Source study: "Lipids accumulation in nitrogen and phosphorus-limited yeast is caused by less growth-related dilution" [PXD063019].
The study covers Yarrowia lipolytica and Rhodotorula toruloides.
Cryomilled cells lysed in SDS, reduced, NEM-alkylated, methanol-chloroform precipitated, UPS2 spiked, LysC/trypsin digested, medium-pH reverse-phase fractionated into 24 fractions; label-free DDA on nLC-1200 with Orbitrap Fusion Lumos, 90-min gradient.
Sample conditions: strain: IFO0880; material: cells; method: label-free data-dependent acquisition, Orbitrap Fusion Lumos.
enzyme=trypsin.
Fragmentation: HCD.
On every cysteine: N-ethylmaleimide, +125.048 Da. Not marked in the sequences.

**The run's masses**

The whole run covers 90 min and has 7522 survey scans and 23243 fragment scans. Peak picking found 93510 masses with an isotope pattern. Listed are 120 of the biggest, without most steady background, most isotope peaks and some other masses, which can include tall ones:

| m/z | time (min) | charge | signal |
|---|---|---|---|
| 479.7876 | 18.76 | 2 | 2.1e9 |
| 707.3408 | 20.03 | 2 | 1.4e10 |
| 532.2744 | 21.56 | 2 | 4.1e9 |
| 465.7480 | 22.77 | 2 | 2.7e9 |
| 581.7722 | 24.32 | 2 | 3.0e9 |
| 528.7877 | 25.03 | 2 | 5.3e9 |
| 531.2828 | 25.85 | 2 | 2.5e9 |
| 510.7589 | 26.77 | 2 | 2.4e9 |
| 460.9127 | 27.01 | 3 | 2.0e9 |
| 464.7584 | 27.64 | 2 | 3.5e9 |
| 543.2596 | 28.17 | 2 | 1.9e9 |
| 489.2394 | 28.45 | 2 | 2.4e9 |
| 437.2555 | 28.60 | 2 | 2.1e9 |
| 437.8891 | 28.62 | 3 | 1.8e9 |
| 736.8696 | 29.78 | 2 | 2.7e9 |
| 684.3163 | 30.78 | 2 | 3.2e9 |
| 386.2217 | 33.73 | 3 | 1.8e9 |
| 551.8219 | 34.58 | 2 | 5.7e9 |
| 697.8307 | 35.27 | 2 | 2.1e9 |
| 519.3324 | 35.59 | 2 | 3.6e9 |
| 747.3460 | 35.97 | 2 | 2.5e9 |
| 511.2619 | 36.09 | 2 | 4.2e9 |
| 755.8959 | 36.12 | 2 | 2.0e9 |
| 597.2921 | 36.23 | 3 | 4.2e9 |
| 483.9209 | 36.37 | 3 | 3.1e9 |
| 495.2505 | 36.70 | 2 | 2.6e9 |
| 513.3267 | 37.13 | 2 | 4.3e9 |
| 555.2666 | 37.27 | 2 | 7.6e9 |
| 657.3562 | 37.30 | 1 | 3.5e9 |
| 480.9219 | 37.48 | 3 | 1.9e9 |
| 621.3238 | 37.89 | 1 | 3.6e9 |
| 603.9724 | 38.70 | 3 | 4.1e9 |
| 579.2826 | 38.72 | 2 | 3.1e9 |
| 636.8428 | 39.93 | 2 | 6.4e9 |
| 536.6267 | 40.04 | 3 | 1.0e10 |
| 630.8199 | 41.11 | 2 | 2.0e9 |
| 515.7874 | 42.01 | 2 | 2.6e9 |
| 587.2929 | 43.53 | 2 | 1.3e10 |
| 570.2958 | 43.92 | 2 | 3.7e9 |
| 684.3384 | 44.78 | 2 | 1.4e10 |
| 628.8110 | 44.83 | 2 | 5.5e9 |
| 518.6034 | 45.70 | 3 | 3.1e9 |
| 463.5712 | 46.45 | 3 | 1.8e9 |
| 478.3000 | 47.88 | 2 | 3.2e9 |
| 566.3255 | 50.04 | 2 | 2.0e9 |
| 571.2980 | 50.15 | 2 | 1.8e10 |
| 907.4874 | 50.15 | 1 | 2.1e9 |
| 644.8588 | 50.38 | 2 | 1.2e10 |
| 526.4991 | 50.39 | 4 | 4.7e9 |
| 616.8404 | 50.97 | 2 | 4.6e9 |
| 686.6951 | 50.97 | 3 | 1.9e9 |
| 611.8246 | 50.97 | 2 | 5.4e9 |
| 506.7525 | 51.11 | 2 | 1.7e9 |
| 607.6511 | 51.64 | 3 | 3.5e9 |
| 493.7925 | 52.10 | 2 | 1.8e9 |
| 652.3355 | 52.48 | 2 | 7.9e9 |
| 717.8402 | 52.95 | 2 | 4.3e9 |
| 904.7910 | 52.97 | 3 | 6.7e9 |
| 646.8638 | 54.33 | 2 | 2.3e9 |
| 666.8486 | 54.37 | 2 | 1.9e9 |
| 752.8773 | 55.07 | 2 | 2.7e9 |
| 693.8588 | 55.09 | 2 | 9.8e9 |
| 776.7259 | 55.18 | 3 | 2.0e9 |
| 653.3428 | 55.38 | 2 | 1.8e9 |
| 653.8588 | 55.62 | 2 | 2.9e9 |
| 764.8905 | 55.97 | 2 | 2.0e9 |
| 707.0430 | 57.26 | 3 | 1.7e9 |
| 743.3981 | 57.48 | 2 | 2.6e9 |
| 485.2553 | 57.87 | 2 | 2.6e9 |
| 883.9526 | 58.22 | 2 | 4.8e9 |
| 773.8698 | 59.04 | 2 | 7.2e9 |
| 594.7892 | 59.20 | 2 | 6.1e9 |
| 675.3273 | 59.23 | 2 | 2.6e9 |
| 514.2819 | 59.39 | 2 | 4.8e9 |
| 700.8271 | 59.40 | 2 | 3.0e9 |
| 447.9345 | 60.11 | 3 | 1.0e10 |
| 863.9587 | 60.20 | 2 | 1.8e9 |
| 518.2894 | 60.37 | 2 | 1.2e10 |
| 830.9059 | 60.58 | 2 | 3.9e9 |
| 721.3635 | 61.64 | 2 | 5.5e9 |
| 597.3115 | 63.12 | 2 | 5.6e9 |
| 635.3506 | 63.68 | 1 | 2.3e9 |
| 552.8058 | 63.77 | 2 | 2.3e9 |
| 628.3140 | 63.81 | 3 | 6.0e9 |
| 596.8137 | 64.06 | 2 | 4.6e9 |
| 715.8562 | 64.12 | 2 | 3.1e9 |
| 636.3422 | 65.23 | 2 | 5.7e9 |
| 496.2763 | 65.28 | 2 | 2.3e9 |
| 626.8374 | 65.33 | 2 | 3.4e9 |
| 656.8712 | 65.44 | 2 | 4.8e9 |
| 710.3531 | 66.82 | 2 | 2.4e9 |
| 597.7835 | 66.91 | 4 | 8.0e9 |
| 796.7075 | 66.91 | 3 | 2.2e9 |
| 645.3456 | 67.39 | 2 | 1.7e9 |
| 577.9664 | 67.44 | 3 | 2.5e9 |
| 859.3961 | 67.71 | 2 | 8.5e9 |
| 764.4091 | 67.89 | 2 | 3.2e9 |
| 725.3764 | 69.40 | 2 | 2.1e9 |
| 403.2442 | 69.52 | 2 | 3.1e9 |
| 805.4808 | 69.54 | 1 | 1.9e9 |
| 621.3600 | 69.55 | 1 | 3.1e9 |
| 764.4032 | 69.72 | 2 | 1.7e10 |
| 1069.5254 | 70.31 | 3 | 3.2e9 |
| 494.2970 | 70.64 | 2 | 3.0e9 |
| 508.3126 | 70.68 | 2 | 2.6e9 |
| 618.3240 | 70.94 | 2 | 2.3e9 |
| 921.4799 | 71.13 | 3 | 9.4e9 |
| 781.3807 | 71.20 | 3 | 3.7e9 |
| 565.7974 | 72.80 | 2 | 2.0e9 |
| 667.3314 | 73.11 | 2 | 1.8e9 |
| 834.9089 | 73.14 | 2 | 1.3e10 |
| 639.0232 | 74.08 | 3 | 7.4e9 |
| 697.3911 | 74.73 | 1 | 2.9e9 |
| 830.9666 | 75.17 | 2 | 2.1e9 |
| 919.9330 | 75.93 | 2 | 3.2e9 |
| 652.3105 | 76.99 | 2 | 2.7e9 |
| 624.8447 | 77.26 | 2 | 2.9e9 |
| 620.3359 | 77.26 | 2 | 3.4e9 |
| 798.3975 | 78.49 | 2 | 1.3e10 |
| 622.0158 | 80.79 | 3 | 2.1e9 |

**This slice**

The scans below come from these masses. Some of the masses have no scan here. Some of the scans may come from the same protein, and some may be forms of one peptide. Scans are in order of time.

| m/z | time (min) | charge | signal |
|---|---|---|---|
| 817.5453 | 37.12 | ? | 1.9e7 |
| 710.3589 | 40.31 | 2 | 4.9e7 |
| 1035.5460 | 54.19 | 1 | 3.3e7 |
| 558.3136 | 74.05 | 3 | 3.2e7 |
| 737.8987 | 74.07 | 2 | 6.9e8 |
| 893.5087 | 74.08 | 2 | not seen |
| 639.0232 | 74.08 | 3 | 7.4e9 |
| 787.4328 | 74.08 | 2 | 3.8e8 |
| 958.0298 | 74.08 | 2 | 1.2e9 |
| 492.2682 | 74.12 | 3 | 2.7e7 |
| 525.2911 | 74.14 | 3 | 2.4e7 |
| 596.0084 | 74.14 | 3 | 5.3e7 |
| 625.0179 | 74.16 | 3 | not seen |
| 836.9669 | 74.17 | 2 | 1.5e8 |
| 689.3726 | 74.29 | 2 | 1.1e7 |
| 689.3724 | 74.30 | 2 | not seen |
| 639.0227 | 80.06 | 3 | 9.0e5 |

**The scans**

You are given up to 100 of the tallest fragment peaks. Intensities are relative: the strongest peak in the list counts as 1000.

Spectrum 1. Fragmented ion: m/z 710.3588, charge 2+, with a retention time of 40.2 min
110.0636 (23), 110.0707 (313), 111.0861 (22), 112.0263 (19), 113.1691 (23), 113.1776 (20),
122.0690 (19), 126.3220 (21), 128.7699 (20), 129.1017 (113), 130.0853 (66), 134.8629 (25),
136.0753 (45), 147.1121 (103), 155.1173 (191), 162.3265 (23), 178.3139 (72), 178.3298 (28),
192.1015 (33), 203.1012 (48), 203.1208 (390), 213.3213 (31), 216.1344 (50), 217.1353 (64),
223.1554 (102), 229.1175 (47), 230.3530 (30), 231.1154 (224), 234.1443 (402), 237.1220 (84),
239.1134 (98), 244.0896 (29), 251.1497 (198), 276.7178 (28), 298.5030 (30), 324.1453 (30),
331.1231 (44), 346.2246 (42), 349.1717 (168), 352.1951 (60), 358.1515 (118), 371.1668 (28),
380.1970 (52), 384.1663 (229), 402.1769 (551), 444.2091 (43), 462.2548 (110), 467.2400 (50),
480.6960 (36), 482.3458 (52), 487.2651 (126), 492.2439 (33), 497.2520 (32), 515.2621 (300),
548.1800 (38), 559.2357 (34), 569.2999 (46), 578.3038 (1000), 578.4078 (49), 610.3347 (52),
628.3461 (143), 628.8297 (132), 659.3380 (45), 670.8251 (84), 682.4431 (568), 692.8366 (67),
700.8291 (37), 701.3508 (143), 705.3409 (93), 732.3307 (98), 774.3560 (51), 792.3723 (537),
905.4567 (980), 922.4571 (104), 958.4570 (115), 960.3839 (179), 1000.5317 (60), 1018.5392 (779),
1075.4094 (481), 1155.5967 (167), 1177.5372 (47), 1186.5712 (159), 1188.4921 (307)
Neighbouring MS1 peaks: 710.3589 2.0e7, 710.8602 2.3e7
Top hit: YTHLLSNQ(+0.98)LDSK
Estimated confidence: tentative, 55%
Alternatives: YTHLLSN(+0.98)QLDSK (tentative, 40%)
The peaks do not settle the modification site.
Protein: 40S ribosomal protein s18 (FGENESH: predicted gene_2.380, A0A061AEQ7)
What each peak is, taking the likeliest candidate: 110.0707 imm H | 129.1017 y1-H2O | 130.0853 y1-NH3 | 136.0753 imm Y | 147.1121 y1 | 216.1344 y2-H2O | 223.1554 internal HL-CO | 229.1175 internal LD | 234.1443 y2 | 237.1220 a2 | 239.1134 internal TH | 251.1497 internal HL | 331.1231 internal SNQ(+0.98) | 349.1717 y3 | 352.1951 internal THL | 384.1663 b3-H2O | 402.1769 b3 | 444.2091 internal LSNQ(+0.98) | 462.2548 y4 | 487.2651 a4 | 497.2520 b4-H2O | 515.2621 b4 | 569.2999 y10-H2O(2+) | 578.3038 y10(2+) | 610.3347 b5-H2O | 628.3461 b5 | 628.8297 y11(2+) | 701.3508 precursor-H2O(2+) | 705.3409 y6 | 774.3560 y7-H2O | 792.3723 y7 | 905.4567 y8 | 958.4570 b8 | 1000.5317 y9-H2O | 1018.5392 y9 | 1155.5967 y10 | 1186.5712 b10

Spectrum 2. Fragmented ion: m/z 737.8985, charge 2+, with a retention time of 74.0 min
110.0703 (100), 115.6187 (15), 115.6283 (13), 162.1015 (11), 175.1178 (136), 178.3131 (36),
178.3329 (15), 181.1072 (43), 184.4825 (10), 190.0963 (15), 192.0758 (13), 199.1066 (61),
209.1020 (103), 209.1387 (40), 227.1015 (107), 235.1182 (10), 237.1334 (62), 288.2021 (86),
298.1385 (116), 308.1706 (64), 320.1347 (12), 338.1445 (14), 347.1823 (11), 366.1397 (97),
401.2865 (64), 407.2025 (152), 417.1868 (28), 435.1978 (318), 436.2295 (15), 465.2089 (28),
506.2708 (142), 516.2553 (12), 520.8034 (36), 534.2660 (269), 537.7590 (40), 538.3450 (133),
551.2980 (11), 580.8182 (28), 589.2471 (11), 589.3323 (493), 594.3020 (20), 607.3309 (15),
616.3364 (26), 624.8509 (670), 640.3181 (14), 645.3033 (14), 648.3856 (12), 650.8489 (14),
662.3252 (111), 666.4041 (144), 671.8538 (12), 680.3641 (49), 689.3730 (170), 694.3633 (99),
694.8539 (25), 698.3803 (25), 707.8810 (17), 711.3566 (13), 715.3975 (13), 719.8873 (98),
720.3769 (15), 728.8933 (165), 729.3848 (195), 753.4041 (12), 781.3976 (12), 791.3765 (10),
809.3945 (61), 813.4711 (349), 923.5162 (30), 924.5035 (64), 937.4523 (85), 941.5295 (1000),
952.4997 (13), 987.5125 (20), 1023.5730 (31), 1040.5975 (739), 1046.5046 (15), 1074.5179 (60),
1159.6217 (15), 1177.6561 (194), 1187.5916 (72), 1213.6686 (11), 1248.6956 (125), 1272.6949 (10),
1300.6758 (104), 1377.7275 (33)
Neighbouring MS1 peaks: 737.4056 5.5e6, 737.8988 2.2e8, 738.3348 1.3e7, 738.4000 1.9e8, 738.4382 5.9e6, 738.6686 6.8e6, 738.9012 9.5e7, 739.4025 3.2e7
Top hit: PEAHVQFQHILR
Estimated confidence: firm, 99%
Alternatives: none close
Protein: 40S ribosomal protein s18 (FGENESH: predicted gene_2.380, A0A061AEQ7)
What each peak is: 110.0703 imm H | 175.1178 y1 | 181.1072 internal AH-CO | 199.1066 a2 | 209.1020 internal AH | 209.1387 internal HV-CO | 227.1015 b2 | 237.1334 internal HV | 288.2021 y2 | 298.1385 b3 | 308.1706 internal AHV | 320.1347 internal EAH-H2O | 338.1445 internal EAH | 401.2865 y3 | 407.2025 a4 | 417.1868 b4-H2O | 435.1978 b4 | 436.2295 internal AHVQ | 506.2708 a5 | 516.2553 b5-H2O | 520.8034 y8(2+) | 534.2660 b5 | 537.7590 b9(2+) | 538.3450 y4 | 580.8182 y9-NH3(2+) | 589.3323 y9(2+) | 594.3020 b10(2+) | 616.3364 y10-NH3(2+) | 624.8509 y10(2+) | 645.3033 b6-NH3 | 650.8489 b11(2+) | 662.3252 b6 | 666.4041 y5 | 680.3641 y11-H2O(2+) | 689.3730 y11(2+) | 728.8933 precursor-H2O(2+) | 729.3848 precursor-NH3(2+) | 781.3976 a7 | 791.3765 b7-H2O | 809.3945 b7 | 813.4711 y6 | 924.5035 y7-NH3 | 937.4523 b8 | 941.5295 y7 | 1023.5730 y8-NH3 | 1040.5975 y8 | 1074.5179 b9 | 1177.6561 y9 | 1187.5916 b10 | 1248.6956 y10 | 1300.6758 b11 | 1377.7275 y11

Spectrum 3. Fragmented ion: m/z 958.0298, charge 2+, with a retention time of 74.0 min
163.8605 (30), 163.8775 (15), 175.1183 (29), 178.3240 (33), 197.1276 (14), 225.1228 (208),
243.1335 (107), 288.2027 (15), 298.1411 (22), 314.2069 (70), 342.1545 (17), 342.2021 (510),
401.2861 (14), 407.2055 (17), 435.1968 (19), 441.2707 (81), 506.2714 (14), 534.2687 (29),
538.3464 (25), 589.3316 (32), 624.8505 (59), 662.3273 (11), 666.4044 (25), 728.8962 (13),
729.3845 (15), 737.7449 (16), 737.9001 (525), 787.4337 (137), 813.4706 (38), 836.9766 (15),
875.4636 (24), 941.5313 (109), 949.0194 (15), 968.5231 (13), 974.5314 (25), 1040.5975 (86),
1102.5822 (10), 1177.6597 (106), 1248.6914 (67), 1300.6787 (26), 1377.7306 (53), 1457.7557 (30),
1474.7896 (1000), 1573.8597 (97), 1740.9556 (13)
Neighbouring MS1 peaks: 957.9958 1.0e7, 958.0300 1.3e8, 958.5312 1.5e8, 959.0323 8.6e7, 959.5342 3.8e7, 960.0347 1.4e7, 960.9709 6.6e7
Compared with scan 2, the neutral mass is about 440.26 Da heavier. The two peak together, so the shorter may have broken off the longer in the ion source. Recurring here: that scan's y5, y6, y7, y8, y9, y9(2+), y10 and y10(2+). Shifted by that mass: scan 2's b4 to 875.4636 (b8 here), b5 to 974.5314 (b9 here), b6 to 1102.5822 (b10 here), b11 to 1740.9556 (b15 here).
Top hit: (+42.01)-SLVVPEAHVQFQHILR
Estimated confidence: firm, 99%
Alternatives: none close
Protein: 40S ribosomal protein s18 (FGENESH: predicted gene_2.380, A0A061AEQ7)
What each peak is: 175.1183 y1 | 197.1276 internal VP | 225.1228 b2-H2O | 243.1335 b2 | 288.2027 y2 | 298.1411 internal PEA | 314.2069 a3 | 342.2021 b3 | 401.2861 y3 | 435.1968 internal PEAH | 441.2707 b4 | 534.2687 internal PEAHV | 538.3464 y4 | 589.3316 y9(2+) | 624.8505 y10(2+) | 662.3273 internal PEAHVQ | 666.4044 y5 | 728.8962 y12-H2O(2+) | 729.3845 y12-NH3(2+) | 737.9001 y12(2+) | 787.4337 y13(2+) | 813.4706 y6 | 875.4636 b8 | 941.5313 y7 | 949.0194 precursor-H2O(2+) | 974.5314 b9 | 1040.5975 y8 | 1102.5822 b10 | 1177.6597 y9 | 1248.6914 y10 | 1457.7557 y12-NH3 | 1474.7896 y12 | 1573.8597 y13 | 1740.9556 b15

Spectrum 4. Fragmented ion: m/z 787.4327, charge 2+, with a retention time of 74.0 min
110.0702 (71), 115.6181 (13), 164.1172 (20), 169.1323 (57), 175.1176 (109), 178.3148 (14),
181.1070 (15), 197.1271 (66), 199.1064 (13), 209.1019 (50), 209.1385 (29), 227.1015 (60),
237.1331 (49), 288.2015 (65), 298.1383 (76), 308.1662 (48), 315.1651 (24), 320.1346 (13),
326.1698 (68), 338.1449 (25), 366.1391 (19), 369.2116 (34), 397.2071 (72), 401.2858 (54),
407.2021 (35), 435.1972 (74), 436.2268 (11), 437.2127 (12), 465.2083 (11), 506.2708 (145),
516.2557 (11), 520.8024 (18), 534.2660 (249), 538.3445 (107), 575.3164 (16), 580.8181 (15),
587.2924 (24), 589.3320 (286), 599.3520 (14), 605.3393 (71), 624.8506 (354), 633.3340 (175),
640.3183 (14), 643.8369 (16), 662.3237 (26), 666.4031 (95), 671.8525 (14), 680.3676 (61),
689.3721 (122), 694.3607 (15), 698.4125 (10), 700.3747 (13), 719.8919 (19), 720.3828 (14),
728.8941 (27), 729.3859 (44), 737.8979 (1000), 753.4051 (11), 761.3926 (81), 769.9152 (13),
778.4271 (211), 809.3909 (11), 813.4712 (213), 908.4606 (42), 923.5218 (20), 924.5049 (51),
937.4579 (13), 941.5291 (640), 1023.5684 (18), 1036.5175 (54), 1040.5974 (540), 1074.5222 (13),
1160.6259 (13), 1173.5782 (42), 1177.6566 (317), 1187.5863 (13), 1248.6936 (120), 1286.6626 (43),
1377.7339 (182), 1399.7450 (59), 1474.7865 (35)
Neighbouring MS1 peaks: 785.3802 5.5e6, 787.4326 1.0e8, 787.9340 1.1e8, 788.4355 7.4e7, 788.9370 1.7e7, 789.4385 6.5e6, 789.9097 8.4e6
Compared with scan 2, this peptide measures about 99.07 Da heavier. The two peak together, so the shorter may have broken off the longer in the ion source. Recurring here: scan 2's y8, y8(2+), y9, y9(2+), y10, y10(2+), y11 and y11(2+). Shifted by that mass: scan 2's b2 to 326.1698 (b3 here), b3 to 397.2071 (b4 here), b4 to 534.2660 (b5 here), b5 to 633.3340 (b6 here), b6 to 761.3926 (b7 here).
Top hit: VPEAHVQFQHILR
Estimated confidence: firm, 99%
Alternatives: none close
Protein: 40S ribosomal protein s18 (FGENESH: predicted gene_2.380, A0A061AEQ7)
What each peak is: 110.0702 imm H | 169.1323 a2 | 175.1176 y1 | 181.1070 internal AH-CO | 197.1271 b2 | 199.1064 internal PE-CO | 209.1019 internal AH | 209.1385 internal HV-CO | 227.1015 internal PE | 237.1331 internal HV | 288.2015 y2 | 298.1383 internal PEA | 320.1346 internal EAH-H2O | 326.1698 b3 | 338.1449 internal EAH | 369.2116 a4 | 397.2071 b4 | 401.2858 y3 | 435.1972 internal PEAH | 436.2268 internal AHVQ | 437.2127 internal EAHV | 506.2708 a5 | 516.2557 b5-H2O | 520.8024 y8(2+) | 534.2660 b5 | 538.3445 y4 | 580.8181 y9-NH3(2+) | 587.2924 b10(2+) | 589.3320 y9(2+) | 605.3393 a6 | 624.8506 y10(2+) | 633.3340 b6 | 643.8369 b11(2+) | 662.3237 internal PEAHVQ | 666.4031 y5 | 680.3676 y11-H2O(2+) | 689.3721 y11(2+) | 700.3747 b12(2+) | 728.8941 y12-H2O(2+) | 729.3859 y12-NH3(2+) | 737.8979 y12(2+) | 761.3926 b7 | 778.4271 precursor-H2O(2+) | 813.4712 y6 | 908.4606 b8 | 924.5049 y7-NH3 | 941.5291 y7 | 1023.5684 y8-NH3 | 1036.5175 b9 | 1040.5974 y8 | 1160.6259 y9-NH3 | 1173.5782 b10 | 1177.6566 y9 | 1248.6936 y10 | 1286.6626 b11 | 1377.7339 y11 | 1399.7450 b12 | 1474.7865 y12

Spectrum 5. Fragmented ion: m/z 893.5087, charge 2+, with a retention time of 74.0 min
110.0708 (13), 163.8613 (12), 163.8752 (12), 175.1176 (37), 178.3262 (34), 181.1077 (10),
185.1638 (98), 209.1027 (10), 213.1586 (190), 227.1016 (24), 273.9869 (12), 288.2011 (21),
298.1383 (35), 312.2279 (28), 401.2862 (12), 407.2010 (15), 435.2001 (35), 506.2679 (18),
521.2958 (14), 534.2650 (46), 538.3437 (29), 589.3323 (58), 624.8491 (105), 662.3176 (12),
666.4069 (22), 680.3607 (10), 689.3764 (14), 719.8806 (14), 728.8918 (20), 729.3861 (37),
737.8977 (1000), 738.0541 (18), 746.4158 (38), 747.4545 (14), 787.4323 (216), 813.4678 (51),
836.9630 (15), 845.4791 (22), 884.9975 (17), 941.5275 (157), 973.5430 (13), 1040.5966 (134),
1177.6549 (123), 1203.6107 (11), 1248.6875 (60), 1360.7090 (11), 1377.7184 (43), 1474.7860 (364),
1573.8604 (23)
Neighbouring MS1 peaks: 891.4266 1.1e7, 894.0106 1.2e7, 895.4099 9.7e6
Against scan 4, the neutral mass is about 212.15 Da heavier. Recurring here: scan 4's y7, y8, y9, y9(2+), y11, y11(2+), y12 and y12(2+). Moved by the same mass: that scan's b5 to 746.4158 (b7 here), b6 to 845.4791 (b8 here), b7 to 973.5430 (b9 here).
Top hit: LVVPEAHVQFQHILR
Estimated confidence: firm, 99%
Alternatives: none close
Protein: 40S ribosomal protein s18 (FGENESH: predicted gene_2.380, A0A061AEQ7)
What each peak is: 110.0708 imm H | 175.1176 y1 | 181.1077 internal AH-CO | 185.1638 a2 | 209.1027 internal AH | 213.1586 b2 | 227.1016 internal PE | 288.2011 y2 | 298.1383 internal PEA | 312.2279 b3 | 401.2862 y3 | 435.2001 internal PEAH | 534.2650 internal PEAHV | 538.3437 y4 | 589.3323 y9(2+) | 666.4069 y5 | 680.3607 y11-H2O(2+) | 689.3764 y11(2+) | 728.8918 y12-H2O(2+) | 729.3861 y12-NH3(2+) | 737.8977 y12(2+) | 746.4158 b7 | 787.4323 y13(2+) | 813.4678 y6 | 836.9630 y14(2+) | 845.4791 b8 | 884.9975 precursor-NH3(2+) | 941.5275 y7 | 973.5430 b9 | 1040.5966 y8 | 1177.6549 y9 | 1360.7090 y11-NH3 | 1377.7184 y11 | 1474.7860 y12 | 1573.8604 y13

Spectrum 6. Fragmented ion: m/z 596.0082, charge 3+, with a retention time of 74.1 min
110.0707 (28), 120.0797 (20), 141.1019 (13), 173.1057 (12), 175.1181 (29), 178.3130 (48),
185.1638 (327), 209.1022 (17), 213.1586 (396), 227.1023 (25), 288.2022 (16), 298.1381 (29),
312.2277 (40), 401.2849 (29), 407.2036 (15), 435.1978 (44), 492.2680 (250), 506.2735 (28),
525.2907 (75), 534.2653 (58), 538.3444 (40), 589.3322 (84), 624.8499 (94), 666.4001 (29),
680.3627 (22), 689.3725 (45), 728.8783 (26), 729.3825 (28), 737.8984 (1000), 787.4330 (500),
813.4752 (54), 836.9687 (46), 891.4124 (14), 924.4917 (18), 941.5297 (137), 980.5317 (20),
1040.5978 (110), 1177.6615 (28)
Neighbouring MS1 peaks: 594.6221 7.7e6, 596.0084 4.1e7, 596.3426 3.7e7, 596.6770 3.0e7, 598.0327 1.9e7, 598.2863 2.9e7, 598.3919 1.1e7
The same neutral mass as scan 5, at another charge and at about the same time. Shared peaks include that scan's y7, y8, y9, y9(2+), y11(2+), y12(2+), y13(2+) and y14(2+).
Top hit: LVVPEAHVQFQHILR
Estimated confidence: firm, 99%
Alternatives: none close
Protein: 40S ribosomal protein s18 (FGENESH: predicted gene_2.380, A0A061AEQ7)
What each peak is: 110.0707 imm H | 120.0797 imm F | 175.1181 y1 | 185.1638 a2 | 209.1022 internal AH | 213.1586 b2 | 227.1023 internal PE | 288.2022 y2 | 298.1381 internal PEA | 312.2277 b3 | 401.2849 y3 | 435.1978 internal PEAH | 492.2680 y12(3+) | 525.2907 y13(3+) | 534.2653 internal PEAHV | 538.3444 y4 | 589.3322 y9(2+) | 666.4001 y5 | 680.3627 y11-H2O(2+) | 689.3725 y11(2+) | 729.3825 y12-NH3(2+) | 737.8984 y12(2+) | 787.4330 y13(2+) | 813.4752 y6 | 836.9687 y14(2+) | 941.5297 y7 | 1040.5978 y8 | 1177.6615 y9

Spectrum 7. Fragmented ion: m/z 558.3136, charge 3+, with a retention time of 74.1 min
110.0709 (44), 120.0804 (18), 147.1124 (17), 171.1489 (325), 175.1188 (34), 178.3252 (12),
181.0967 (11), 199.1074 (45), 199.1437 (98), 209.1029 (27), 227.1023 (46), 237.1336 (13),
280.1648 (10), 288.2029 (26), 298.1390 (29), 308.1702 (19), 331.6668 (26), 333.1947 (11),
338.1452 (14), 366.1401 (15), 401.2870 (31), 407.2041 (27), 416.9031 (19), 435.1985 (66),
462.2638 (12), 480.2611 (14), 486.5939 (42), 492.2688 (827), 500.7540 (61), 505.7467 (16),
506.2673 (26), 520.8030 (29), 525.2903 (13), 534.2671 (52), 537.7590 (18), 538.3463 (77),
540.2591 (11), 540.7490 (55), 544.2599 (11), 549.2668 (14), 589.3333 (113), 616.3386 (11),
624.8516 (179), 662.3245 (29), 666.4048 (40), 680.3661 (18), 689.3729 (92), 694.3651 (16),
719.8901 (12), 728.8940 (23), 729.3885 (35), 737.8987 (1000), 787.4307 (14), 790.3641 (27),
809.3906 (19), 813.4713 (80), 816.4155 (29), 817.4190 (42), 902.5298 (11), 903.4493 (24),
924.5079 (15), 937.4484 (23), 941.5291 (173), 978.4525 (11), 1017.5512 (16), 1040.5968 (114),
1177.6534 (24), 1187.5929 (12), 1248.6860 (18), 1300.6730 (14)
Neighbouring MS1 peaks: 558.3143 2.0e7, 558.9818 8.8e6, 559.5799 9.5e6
Compared with scan 4, this peptide measures about 99.07 Da heavier. The two peak together, so the shorter may have broken off the longer in the ion source. Shared peaks include that scan's y8, y8(2+), y9, y9(2+), y10, y10(2+), y11(2+) and y12(2+).
Top hit: VVPEAHVQFQHILR
Estimated confidence: firm, 99%
Alternatives: none close
Protein: 40S ribosomal protein s18 (FGENESH: predicted gene_2.380, A0A061AEQ7)
What each peak is: 110.0709 imm H | 120.0804 imm F | 171.1489 a2 | 175.1188 y1 | 199.1074 internal PE-CO | 199.1437 b2 | 209.1029 internal AH | 227.1023 internal PE | 237.1336 internal HV | 288.2029 y2 | 298.1390 internal PEA | 308.1702 internal AHV | 338.1452 internal EAH | 401.2870 y3 | 435.1985 internal PEAH | 492.2688 y12(3+) | 520.8030 y8(2+) | 525.2903 y13(3+) | 534.2671 internal PEAHV | 538.3463 y4 | 589.3333 y9(2+) | 616.3386 y10-NH3(2+) | 624.8516 y10(2+) | 662.3245 internal PEAHVQ | 666.4048 y5 | 680.3661 y11-H2O(2+) | 689.3729 y11(2+) | 728.8940 y12-H2O(2+) | 729.3885 y12-NH3(2+) | 737.8987 y12(2+) | 787.4307 y13(2+) | 813.4713 y6 | 924.5079 y7-NH3 | 941.5291 y7 | 1040.5968 y8 | 1177.6534 y9 | 1248.6860 y10

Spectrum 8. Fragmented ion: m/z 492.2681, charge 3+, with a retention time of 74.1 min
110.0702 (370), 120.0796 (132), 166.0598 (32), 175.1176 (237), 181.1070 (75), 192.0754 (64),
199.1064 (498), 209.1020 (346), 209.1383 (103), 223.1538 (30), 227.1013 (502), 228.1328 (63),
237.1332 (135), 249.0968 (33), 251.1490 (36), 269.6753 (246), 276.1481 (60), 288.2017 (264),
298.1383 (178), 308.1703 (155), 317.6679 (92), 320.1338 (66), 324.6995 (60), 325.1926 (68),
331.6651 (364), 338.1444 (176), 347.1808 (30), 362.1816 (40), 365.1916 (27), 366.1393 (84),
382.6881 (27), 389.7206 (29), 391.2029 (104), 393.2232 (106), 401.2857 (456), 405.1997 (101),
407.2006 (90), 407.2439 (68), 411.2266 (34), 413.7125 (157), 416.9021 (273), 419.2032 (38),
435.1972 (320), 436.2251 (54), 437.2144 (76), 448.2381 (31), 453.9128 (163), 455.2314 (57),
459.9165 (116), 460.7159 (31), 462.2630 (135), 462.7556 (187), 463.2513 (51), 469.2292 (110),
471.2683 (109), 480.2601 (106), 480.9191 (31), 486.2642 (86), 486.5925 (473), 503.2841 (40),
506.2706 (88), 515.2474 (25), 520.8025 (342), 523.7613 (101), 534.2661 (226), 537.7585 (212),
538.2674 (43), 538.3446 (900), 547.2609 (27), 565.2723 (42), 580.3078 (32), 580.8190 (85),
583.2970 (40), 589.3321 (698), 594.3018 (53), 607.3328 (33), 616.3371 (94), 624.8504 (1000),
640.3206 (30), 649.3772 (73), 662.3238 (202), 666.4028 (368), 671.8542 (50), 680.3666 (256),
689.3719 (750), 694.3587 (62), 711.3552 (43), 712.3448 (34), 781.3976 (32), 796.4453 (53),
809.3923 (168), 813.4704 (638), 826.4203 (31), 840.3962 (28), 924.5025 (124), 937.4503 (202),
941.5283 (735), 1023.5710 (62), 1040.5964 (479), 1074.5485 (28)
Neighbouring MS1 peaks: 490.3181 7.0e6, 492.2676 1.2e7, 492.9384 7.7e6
The same neutral mass as scan 2, in a different charge state and at about the same time. The peaks in common include that scan's y5, y6, y7, y8, y8(2+), y9(2+), y10(2+) and y11(2+).
Top hit: PEAHVQFQHILR
Estimated confidence: firm, 99%
Alternatives: none close
Protein: 40S ribosomal protein s18 (FGENESH: predicted gene_2.380, A0A061AEQ7)
What each peak is: 110.0702 imm H | 120.0796 imm F | 175.1176 y1 | 181.1070 internal AH-CO | 199.1064 a2 | 209.1020 internal AH | 209.1383 internal HV-CO | 223.1538 internal HI-CO | 227.1013 b2 | 228.1328 internal VQ | 237.1332 internal HV | 251.1490 internal HI | 269.6753 y4(2+) | 288.2017 y2 | 298.1383 b3 | 308.1703 internal AHV | 320.1338 internal EAH-H2O | 325.1926 y5-NH3(2+) | 331.6651 b6(2+) | 338.1444 internal EAH | 365.1916 internal HVQ | 393.2232 y9(3+) | 401.2857 y3 | 405.1997 b7(2+) | 407.2006 a4 | 416.9021 y10(3+) | 435.1972 b4 | 437.2144 internal EAHV | 459.9165 y11(3+) | 460.7159 b8-NH3(2+) | 462.7556 y7-NH3(2+) | 469.2292 b8(2+) | 471.2683 y7(2+) | 486.2642 precursor-H2O(3+) | 486.5925 precursor-NH3(3+) | 506.2706 a5 | 520.8025 y8(2+) | 534.2661 b5 | 537.7585 b9(2+) | 538.3446 y4 | 580.8190 y9-NH3(2+) | 589.3321 y9(2+) | 594.3018 b10(2+) | 616.3371 y10-NH3(2+) | 624.8504 y10(2+) | 649.3772 y5-NH3 | 662.3238 b6 | 666.4028 y5 | 680.3666 y11-H2O(2+) | 689.3719 y11(2+) | 781.3976 a7 | 796.4453 y6-NH3 | 809.3923 b7 | 813.4704 y6 | 924.5025 y7-NH3 | 937.4503 b8 | 941.5283 y7 | 1023.5710 y8-NH3 | 1040.5964 y8

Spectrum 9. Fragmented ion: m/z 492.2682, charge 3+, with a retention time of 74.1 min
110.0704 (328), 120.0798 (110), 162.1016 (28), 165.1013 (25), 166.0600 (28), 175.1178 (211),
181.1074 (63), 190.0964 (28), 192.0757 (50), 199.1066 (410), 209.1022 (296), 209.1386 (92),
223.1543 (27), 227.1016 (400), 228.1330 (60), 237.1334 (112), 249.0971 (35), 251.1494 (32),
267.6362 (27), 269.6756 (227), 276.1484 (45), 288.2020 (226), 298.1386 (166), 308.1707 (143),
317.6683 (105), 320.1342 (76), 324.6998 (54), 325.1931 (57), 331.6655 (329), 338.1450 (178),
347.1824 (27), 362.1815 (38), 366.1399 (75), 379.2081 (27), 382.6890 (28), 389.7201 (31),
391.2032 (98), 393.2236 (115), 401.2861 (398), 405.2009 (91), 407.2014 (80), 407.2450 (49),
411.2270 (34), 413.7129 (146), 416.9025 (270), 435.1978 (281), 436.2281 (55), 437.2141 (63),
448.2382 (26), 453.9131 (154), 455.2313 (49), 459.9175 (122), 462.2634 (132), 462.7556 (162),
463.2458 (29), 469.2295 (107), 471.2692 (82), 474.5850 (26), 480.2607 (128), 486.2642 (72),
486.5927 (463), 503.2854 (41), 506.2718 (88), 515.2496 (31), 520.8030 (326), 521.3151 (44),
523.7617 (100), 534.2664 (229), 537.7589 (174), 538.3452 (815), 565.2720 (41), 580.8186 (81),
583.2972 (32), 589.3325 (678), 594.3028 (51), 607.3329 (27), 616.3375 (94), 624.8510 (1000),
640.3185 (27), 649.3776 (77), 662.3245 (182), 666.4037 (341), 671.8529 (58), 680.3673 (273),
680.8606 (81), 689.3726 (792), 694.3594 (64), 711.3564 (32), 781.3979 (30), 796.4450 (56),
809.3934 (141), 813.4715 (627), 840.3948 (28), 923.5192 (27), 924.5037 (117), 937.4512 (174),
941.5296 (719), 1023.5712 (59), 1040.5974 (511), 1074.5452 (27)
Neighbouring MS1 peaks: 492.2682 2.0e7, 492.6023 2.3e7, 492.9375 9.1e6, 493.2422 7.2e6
Same precursor as scan 8 and at about the same time. Shared peaks include scan 8's y8, y8(2+), y9(2+), y9(3+), y10(2+), y10(3+), y11(2+) and y11(3+).
Top hit: PEAHVQFQHILR
Estimated confidence: firm, 99%
Alternatives: none close
Protein: 40S ribosomal protein s18 (FGENESH: predicted gene_2.380, A0A061AEQ7)
What each peak is: 110.0704 imm H | 120.0798 imm F | 175.1178 y1 | 181.1074 internal AH-CO | 199.1066 a2 | 209.1022 internal AH | 209.1386 internal HV-CO | 223.1543 internal HI-CO | 227.1016 b2 | 228.1330 internal VQ | 237.1334 internal HV | 251.1494 internal HI | 267.6362 b5(2+) | 269.6756 y4(2+) | 288.2020 y2 | 298.1386 b3 | 308.1707 internal AHV | 320.1342 internal EAH-H2O | 325.1931 y5-NH3(2+) | 331.6655 b6(2+) | 338.1450 internal EAH | 379.2081 internal QHI | 393.2236 y9(3+) | 401.2861 y3 | 405.2009 b7(2+) | 407.2014 a4 | 416.9025 y10(3+) | 435.1978 b4 | 436.2281 internal AHVQ | 437.2141 internal EAHV | 459.9175 y11(3+) | 462.7556 y7-NH3(2+) | 469.2295 b8(2+) | 471.2692 y7(2+) | 486.2642 precursor-H2O(3+) | 486.5927 precursor-NH3(3+) | 506.2718 a5 | 520.8030 y8(2+) | 521.3151 y4-NH3 | 534.2664 b5 | 537.7589 b9(2+) | 538.3452 y4 | 580.8186 y9-NH3(2+) | 589.3325 y9(2+) | 594.3028 b10(2+) | 616.3375 y10-NH3(2+) | 624.8510 y10(2+) | 649.3776 y5-NH3 | 662.3245 b6 | 666.4037 y5 | 680.3673 y11-H2O(2+) | 680.8606 y11-NH3(2+) | 689.3726 y11(2+) | 781.3979 a7 | 796.4450 y6-NH3 | 809.3934 b7 | 813.4715 y6 | 924.5037 y7-NH3 | 937.4512 b8 | 941.5296 y7 | 1023.5712 y8-NH3 | 1040.5974 y8

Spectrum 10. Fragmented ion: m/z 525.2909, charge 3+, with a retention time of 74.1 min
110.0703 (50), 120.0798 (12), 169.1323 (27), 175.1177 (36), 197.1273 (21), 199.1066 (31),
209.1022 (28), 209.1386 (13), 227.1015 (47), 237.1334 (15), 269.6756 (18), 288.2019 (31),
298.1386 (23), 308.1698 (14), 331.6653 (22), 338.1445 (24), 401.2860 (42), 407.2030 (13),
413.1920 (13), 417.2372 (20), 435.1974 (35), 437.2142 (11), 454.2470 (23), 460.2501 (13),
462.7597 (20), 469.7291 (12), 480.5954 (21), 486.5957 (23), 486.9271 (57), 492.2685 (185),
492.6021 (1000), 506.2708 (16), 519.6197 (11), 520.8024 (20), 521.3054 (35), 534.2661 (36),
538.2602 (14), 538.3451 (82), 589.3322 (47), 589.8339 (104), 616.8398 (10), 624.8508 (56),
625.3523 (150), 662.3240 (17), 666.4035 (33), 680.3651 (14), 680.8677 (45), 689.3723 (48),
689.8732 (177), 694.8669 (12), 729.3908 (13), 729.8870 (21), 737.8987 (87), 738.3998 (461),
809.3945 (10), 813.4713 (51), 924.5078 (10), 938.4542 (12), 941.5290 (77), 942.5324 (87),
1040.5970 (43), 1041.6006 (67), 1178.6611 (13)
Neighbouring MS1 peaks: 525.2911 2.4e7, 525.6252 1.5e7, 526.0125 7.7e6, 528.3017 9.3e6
The same neutral mass as scan 4, at another charge and at about the same time. The peaks in common include that scan's y6, y7, y8, y8(2+), y9(2+), y10(2+), y11(2+) and y12(2+).
Top hit: VPEAHVQFQHILR
Estimated confidence: firm, 99%
Alternatives: none close
Protein: 40S ribosomal protein s18 (FGENESH: predicted gene_2.380, A0A061AEQ7)
What each peak is: 110.0703 imm H | 120.0798 imm F | 169.1323 a2 | 175.1177 y1 | 197.1273 b2 | 269.6756 y4(2+) | 288.2019 y2 | 298.1386 internal PEA | 308.1698 internal AHV | 338.1445 internal EAH | 401.2860 y3 | 413.1920 internal FQH | 435.1974 internal PEAH | 437.2142 internal EAHV | 462.7597 y7-NH3(2+) | 492.2685 y12(3+) | 506.2708 a5 | 519.6197 precursor-NH3(3+) | 520.8024 y8(2+) | 534.2661 b5 | 538.3451 y4 | 589.3322 y9(2+) | 624.8508 y10(2+) | 662.3240 internal PEAHVQ | 666.4035 y5 | 680.3651 y11-H2O(2+) | 689.3723 y11(2+) | 729.3908 y12-NH3(2+) | 729.8870 y12-NH3(2+) isotope | 737.8987 y12(2+) | 813.4713 y6 | 924.5078 y7-NH3 | 941.5290 y7 | 942.5324 y7 isotope | 1040.5970 y8

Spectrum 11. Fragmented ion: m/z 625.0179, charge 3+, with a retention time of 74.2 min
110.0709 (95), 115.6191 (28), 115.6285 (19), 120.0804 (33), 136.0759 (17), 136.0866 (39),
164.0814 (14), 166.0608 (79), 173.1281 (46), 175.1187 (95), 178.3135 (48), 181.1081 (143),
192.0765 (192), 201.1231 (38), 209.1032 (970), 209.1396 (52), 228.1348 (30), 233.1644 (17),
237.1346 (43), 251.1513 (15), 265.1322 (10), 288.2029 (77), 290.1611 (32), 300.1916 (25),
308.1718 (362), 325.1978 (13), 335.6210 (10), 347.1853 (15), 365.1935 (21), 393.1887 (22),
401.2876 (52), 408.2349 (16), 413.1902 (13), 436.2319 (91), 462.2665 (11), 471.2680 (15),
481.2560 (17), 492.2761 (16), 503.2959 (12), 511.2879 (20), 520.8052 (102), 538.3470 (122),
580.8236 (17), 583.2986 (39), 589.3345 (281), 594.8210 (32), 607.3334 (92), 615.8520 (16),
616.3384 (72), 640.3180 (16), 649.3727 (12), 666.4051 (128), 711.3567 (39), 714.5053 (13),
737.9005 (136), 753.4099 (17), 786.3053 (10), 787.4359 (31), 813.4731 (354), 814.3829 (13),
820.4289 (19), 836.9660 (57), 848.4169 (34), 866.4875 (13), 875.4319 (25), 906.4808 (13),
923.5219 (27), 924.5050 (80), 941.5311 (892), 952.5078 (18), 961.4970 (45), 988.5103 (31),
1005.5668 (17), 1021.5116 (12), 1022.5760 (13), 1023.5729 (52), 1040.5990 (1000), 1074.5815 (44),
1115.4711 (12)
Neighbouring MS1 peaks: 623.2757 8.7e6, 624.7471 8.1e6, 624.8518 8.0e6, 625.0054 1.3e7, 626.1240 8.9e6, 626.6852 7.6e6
Against scan 3, the neutral mass is about 42.01 Da lighter. The peaks in common include scan 3's y4, y5, y6, y7, y8, y9(2+), y12(2+) and y13(2+). Shifted by that mass: scan 3's b2 to 201.1231, b3 to 300.1916.
Top hit: SLVVPEAHVQFQHILR
Estimated confidence: firm, 99%
Alternatives: none close
Protein: 40S ribosomal protein s18 (FGENESH: predicted gene_2.380, A0A061AEQ7)
What each peak is: 110.0709 imm H | 120.0804 imm F | 173.1281 a2 | 175.1187 y1 | 181.1081 internal AH-CO | 201.1231 b2 | 209.1032 internal AH | 209.1396 internal HV-CO | 228.1348 internal VQ | 237.1346 internal HV | 251.1513 internal HI | 288.2029 y2 | 300.1916 b3 | 308.1718 internal AHV | 365.1935 internal HVQ | 401.2876 y3 | 413.1902 internal FQH | 436.2319 internal AHVQ | 471.2680 y7(2+) | 520.8052 y8(2+) | 538.3470 y4 | 580.8236 y9-NH3(2+) | 589.3345 y9(2+) | 616.3384 y10-NH3(2+) | 649.3727 y5-NH3 | 666.4051 y5 | 737.9005 y12(2+) | 787.4359 y13(2+) | 813.4731 y6 | 836.9660 y14(2+) | 924.5050 y7-NH3 | 941.5311 y7 | 1023.5729 y8-NH3 | 1040.5990 y8

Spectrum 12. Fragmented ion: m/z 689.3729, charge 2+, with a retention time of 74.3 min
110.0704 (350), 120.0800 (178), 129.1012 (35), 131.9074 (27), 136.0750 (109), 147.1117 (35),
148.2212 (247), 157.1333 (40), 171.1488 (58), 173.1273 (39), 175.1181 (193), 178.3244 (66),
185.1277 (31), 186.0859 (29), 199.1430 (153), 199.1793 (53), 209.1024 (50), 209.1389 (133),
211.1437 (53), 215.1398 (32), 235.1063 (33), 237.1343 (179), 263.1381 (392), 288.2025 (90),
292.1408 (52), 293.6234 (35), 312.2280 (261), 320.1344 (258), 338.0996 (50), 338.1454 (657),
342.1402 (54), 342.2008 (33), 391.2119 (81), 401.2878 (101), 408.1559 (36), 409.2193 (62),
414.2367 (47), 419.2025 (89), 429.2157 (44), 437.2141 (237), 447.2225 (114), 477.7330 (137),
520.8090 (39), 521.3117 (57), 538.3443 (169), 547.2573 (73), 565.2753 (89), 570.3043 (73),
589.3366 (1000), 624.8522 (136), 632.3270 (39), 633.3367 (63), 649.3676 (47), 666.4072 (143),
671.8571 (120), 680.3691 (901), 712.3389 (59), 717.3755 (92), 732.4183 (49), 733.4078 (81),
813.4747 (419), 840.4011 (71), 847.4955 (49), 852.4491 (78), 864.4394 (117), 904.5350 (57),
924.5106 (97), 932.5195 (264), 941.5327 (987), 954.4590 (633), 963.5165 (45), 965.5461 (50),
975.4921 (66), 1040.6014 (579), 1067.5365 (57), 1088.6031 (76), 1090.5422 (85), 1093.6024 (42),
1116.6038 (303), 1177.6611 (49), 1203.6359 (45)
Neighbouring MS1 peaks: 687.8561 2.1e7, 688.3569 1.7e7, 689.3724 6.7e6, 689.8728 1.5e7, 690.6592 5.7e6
Compared with scan 2, this peptide measures about 97.05 Da lighter. Shared peaks include scan 2's y5, y6, y7, y8, y8(2+), y9, y9(2+) and y10(2+). Moved by the same mass: scan 2's b4 to 338.1454 (b3 here), b5 to 437.2141 (b4 here), b6 to 565.2753 (b5 here), b7 to 712.3389 (b6 here), b8 to 840.4011 (b7 here).
Top hit: EAHVQFQHILR
Estimated confidence: firm, 99%
Alternatives: none close
Protein: 40S ribosomal protein s18 (FGENESH: predicted gene_2.380, A0A061AEQ7)
What each peak is: 110.0704 imm H | 120.0800 imm F | 175.1181 y1 | 209.1024 internal AH | 209.1389 internal HV-CO | 237.1343 internal HV | 288.2025 y2 | 320.1344 b3-H2O | 338.1454 b3 | 401.2878 y3 | 409.2193 a4 | 419.2025 b4-H2O | 437.2141 b4 | 520.8090 y8(2+) | 521.3117 y4-NH3 | 538.3443 y4 | 547.2573 b5-H2O | 565.2753 b5 | 589.3366 y9(2+) | 624.8522 y10(2+) | 649.3676 y5-NH3 | 666.4072 y5 | 680.3691 precursor-H2O(2+) | 712.3389 b6 | 813.4747 y6 | 840.4011 b7 | 924.5106 y7-NH3 | 941.5327 y7 | 1040.6014 y8 | 1090.5422 b9 | 1177.6611 y9 | 1203.6359 b10

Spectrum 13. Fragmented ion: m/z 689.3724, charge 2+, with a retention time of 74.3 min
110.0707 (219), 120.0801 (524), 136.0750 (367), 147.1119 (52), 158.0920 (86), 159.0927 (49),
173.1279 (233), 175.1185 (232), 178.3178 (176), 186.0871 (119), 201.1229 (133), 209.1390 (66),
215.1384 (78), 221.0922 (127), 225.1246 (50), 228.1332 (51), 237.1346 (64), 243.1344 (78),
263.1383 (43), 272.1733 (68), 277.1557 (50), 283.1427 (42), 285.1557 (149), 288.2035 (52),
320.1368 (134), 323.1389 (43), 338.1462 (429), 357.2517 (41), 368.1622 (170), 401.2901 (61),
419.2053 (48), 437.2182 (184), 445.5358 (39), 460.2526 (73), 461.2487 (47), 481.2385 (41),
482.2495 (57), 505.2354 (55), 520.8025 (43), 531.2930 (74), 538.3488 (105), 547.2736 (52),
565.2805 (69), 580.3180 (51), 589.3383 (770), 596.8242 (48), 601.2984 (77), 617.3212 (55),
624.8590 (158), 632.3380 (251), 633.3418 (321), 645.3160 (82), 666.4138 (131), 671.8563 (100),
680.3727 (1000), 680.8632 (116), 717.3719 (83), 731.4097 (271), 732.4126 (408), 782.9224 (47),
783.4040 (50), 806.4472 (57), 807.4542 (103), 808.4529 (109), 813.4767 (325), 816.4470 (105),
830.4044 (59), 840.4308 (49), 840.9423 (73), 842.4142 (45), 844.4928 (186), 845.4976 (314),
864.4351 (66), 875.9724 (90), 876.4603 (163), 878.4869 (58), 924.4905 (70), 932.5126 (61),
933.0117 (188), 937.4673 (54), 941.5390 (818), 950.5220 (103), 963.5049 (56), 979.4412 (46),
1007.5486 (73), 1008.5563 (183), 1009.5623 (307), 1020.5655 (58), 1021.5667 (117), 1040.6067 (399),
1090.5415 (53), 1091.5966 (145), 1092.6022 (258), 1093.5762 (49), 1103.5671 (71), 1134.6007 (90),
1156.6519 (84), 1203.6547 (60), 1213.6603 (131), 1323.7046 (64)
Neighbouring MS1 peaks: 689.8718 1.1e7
The same precursor as scan 12 and at about the same time. Recurring here: scan 12's y4, y5, y6, y7, y8, y8(2+), y9(2+) and y10(2+).
Top hit: EAHVQFQHILR
Estimated confidence: firm, 99%
Alternatives: none close
Protein: 40S ribosomal protein s18 (FGENESH: predicted gene_2.380, A0A061AEQ7)
What each peak is: 110.0707 imm H | 120.0801 imm F | 158.0920 y1-NH3 | 175.1185 y1 | 209.1390 internal HV-CO | 237.1346 internal HV | 283.1427 b5(2+) | 288.2035 y2 | 320.1368 b3-H2O | 338.1462 b3 | 401.2901 y3 | 419.2053 b4-H2O | 437.2182 b4 | 520.8025 y8(2+) | 538.3488 y4 | 547.2736 b5-H2O | 565.2805 b5 | 589.3383 y9(2+) | 624.8590 y10(2+) | 666.4138 y5 | 680.3727 precursor-H2O(2+) | 680.8632 precursor-NH3(2+) | 813.4767 y6 | 924.4905 y7-NH3 | 941.5390 y7 | 1040.6067 y8 | 1090.5415 b9 | 1203.6547 b10

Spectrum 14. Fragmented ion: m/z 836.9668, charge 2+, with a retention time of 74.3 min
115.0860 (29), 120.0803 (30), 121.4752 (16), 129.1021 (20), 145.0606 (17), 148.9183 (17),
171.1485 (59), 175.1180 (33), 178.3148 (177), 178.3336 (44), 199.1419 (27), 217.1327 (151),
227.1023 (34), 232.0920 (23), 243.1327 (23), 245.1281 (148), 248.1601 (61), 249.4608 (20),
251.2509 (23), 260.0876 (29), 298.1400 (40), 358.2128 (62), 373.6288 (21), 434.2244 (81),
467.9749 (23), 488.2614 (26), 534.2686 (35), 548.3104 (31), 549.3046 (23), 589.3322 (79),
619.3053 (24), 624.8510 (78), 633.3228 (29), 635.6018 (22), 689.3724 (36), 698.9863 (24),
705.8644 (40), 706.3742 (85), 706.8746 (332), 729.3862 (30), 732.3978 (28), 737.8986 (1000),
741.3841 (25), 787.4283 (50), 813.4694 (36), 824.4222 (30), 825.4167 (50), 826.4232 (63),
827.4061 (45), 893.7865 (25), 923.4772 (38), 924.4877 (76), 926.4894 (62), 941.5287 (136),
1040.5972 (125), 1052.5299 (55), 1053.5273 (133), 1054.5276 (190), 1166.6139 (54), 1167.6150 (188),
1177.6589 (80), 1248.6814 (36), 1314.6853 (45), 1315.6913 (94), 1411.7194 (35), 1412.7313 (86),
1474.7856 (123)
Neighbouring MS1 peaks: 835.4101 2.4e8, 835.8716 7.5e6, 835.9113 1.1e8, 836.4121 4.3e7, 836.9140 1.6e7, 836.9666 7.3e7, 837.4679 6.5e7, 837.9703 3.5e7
Same neutral mass as scan 7, at another charge and at about the same time. Recurring here: that scan's y8, y9, y9(2+), y10, y10(2+), y11(2+), y12(2+) and y13(2+).
Top hit: VVPEAHVQFQHILR
Estimated confidence: firm, 99%
Alternatives: none close
Protein: 40S ribosomal protein s18 (FGENESH: predicted gene_2.380, A0A061AEQ7)
What each peak is: 120.0803 imm F | 171.1485 a2 | 175.1180 y1 | 199.1419 b2 | 227.1023 internal PE | 298.1400 internal PEA | 534.2686 internal PEAHV | 589.3322 y9(2+) | 624.8510 y10(2+) | 689.3724 y11(2+) | 729.3862 y12-NH3(2+) | 732.3978 b7 | 737.8986 y12(2+) | 741.3841 b13-NH3(2+) | 787.4283 y13(2+) | 813.4694 y6 | 924.4877 y7-NH3 | 941.5287 y7 | 1040.5972 y8 | 1177.6589 y9 | 1248.6814 y10 | 1474.7856 y12

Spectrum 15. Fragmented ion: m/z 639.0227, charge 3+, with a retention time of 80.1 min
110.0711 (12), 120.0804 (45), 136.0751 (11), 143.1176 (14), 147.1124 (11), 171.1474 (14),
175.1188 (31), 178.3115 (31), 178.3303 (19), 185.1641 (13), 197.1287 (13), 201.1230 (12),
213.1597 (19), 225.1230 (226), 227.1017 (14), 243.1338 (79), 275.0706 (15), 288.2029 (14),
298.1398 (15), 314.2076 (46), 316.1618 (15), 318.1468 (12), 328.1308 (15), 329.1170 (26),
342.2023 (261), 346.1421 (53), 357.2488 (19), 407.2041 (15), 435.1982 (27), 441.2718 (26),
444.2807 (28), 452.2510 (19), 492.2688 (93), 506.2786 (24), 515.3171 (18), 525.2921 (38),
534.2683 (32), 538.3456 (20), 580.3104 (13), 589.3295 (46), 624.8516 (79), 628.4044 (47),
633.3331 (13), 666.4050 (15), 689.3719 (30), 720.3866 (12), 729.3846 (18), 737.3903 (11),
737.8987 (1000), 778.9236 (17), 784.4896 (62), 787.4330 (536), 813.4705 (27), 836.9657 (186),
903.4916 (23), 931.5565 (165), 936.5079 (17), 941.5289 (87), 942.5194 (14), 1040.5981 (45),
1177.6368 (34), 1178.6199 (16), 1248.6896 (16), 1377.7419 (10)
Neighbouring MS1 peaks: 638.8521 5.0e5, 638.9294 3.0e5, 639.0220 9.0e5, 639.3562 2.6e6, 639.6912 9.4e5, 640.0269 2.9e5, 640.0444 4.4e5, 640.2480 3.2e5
The same neutral mass as scan 3, in a different charge state, but 6 min later. Shared peaks include scan 3's y6, y7, y8, y9(2+), y10, y10(2+), y12(2+) and y13(2+).
Top hit: (+42.01)-SLVVPEAHVQFQHILR
Estimated confidence: firm, 99%
Alternatives: none close
Protein: 40S ribosomal protein s18 (FGENESH: predicted gene_2.380, A0A061AEQ7)
What each peak is: 110.0711 imm H | 120.0804 imm F | 175.1188 y1 | 185.1641 internal LV-CO | 197.1287 internal VP | 213.1597 internal LV | 225.1230 b2-H2O | 227.1017 internal PE | 243.1338 b2 | 288.2029 y2 | 298.1398 internal PEA | 314.2076 a3 | 342.2023 b3 | 435.1982 internal PEAH | 441.2718 b4 | 525.2921 y13(3+) | 534.2683 internal PEAHV | 538.3456 y4 | 589.3295 y9(2+) | 624.8516 y10(2+) | 666.4050 y5 | 720.3866 b7-H2O | 729.3846 y12-NH3(2+) | 737.8987 y12(2+) | 778.9236 y13-NH3(2+) | 787.4330 y13(2+) | 813.4705 y6 | 836.9657 y14(2+) | 941.5289 y7 | 1040.5981 y8 | 1248.6896 y10

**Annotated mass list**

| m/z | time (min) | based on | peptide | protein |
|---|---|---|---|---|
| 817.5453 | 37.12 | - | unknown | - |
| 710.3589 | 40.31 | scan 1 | YTHLLSNQ(+0.98)LDSK (site uncertain) | 40S ribosomal protein s18 (A0A061AEQ7) |
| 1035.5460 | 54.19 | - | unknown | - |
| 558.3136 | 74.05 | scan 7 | VVPEAHVQFQHILR | 40S ribosomal protein s18 (A0A061AEQ7) |
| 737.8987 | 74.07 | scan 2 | PEAHVQFQHILR | 40S ribosomal protein s18 (A0A061AEQ7) |
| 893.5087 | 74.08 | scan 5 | LVVPEAHVQFQHILR | 40S ribosomal protein s18 (A0A061AEQ7) |
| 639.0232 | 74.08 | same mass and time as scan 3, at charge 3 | (+42.01)-SLVVPEAHVQFQHILR | 40S ribosomal protein s18 (A0A061AEQ7) |
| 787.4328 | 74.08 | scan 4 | VPEAHVQFQHILR | 40S ribosomal protein s18 (A0A061AEQ7) |
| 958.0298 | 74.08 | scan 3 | (+42.01)-SLVVPEAHVQFQHILR | 40S ribosomal protein s18 (A0A061AEQ7) |
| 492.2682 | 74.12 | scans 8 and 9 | PEAHVQFQHILR | 40S ribosomal protein s18 (A0A061AEQ7) |
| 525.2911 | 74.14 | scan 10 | VPEAHVQFQHILR | 40S ribosomal protein s18 (A0A061AEQ7) |
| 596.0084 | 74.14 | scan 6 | LVVPEAHVQFQHILR | 40S ribosomal protein s18 (A0A061AEQ7) |
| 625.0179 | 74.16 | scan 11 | SLVVPEAHVQFQHILR | 40S ribosomal protein s18 (A0A061AEQ7) |
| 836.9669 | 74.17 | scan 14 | VVPEAHVQFQHILR | 40S ribosomal protein s18 (A0A061AEQ7) |
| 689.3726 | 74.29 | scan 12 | EAHVQFQHILR | 40S ribosomal protein s18 (A0A061AEQ7) |
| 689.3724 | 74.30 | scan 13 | EAHVQFQHILR | 40S ribosomal protein s18 (A0A061AEQ7) |
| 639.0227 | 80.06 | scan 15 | (+42.01)-SLVVPEAHVQFQHILR | 40S ribosomal protein s18 (A0A061AEQ7) |

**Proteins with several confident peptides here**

- Scans 1, 2, 3, 4, 5, 6, 7, 8, 9, 10, 11, 12, 13, 14 and 15: 7 peptides of 40S ribosomal protein s18 (FGENESH: predicted gene_2.380, A0A061AEQ7). These scans cover residues 2-17 and 98-109 of its 155 residues.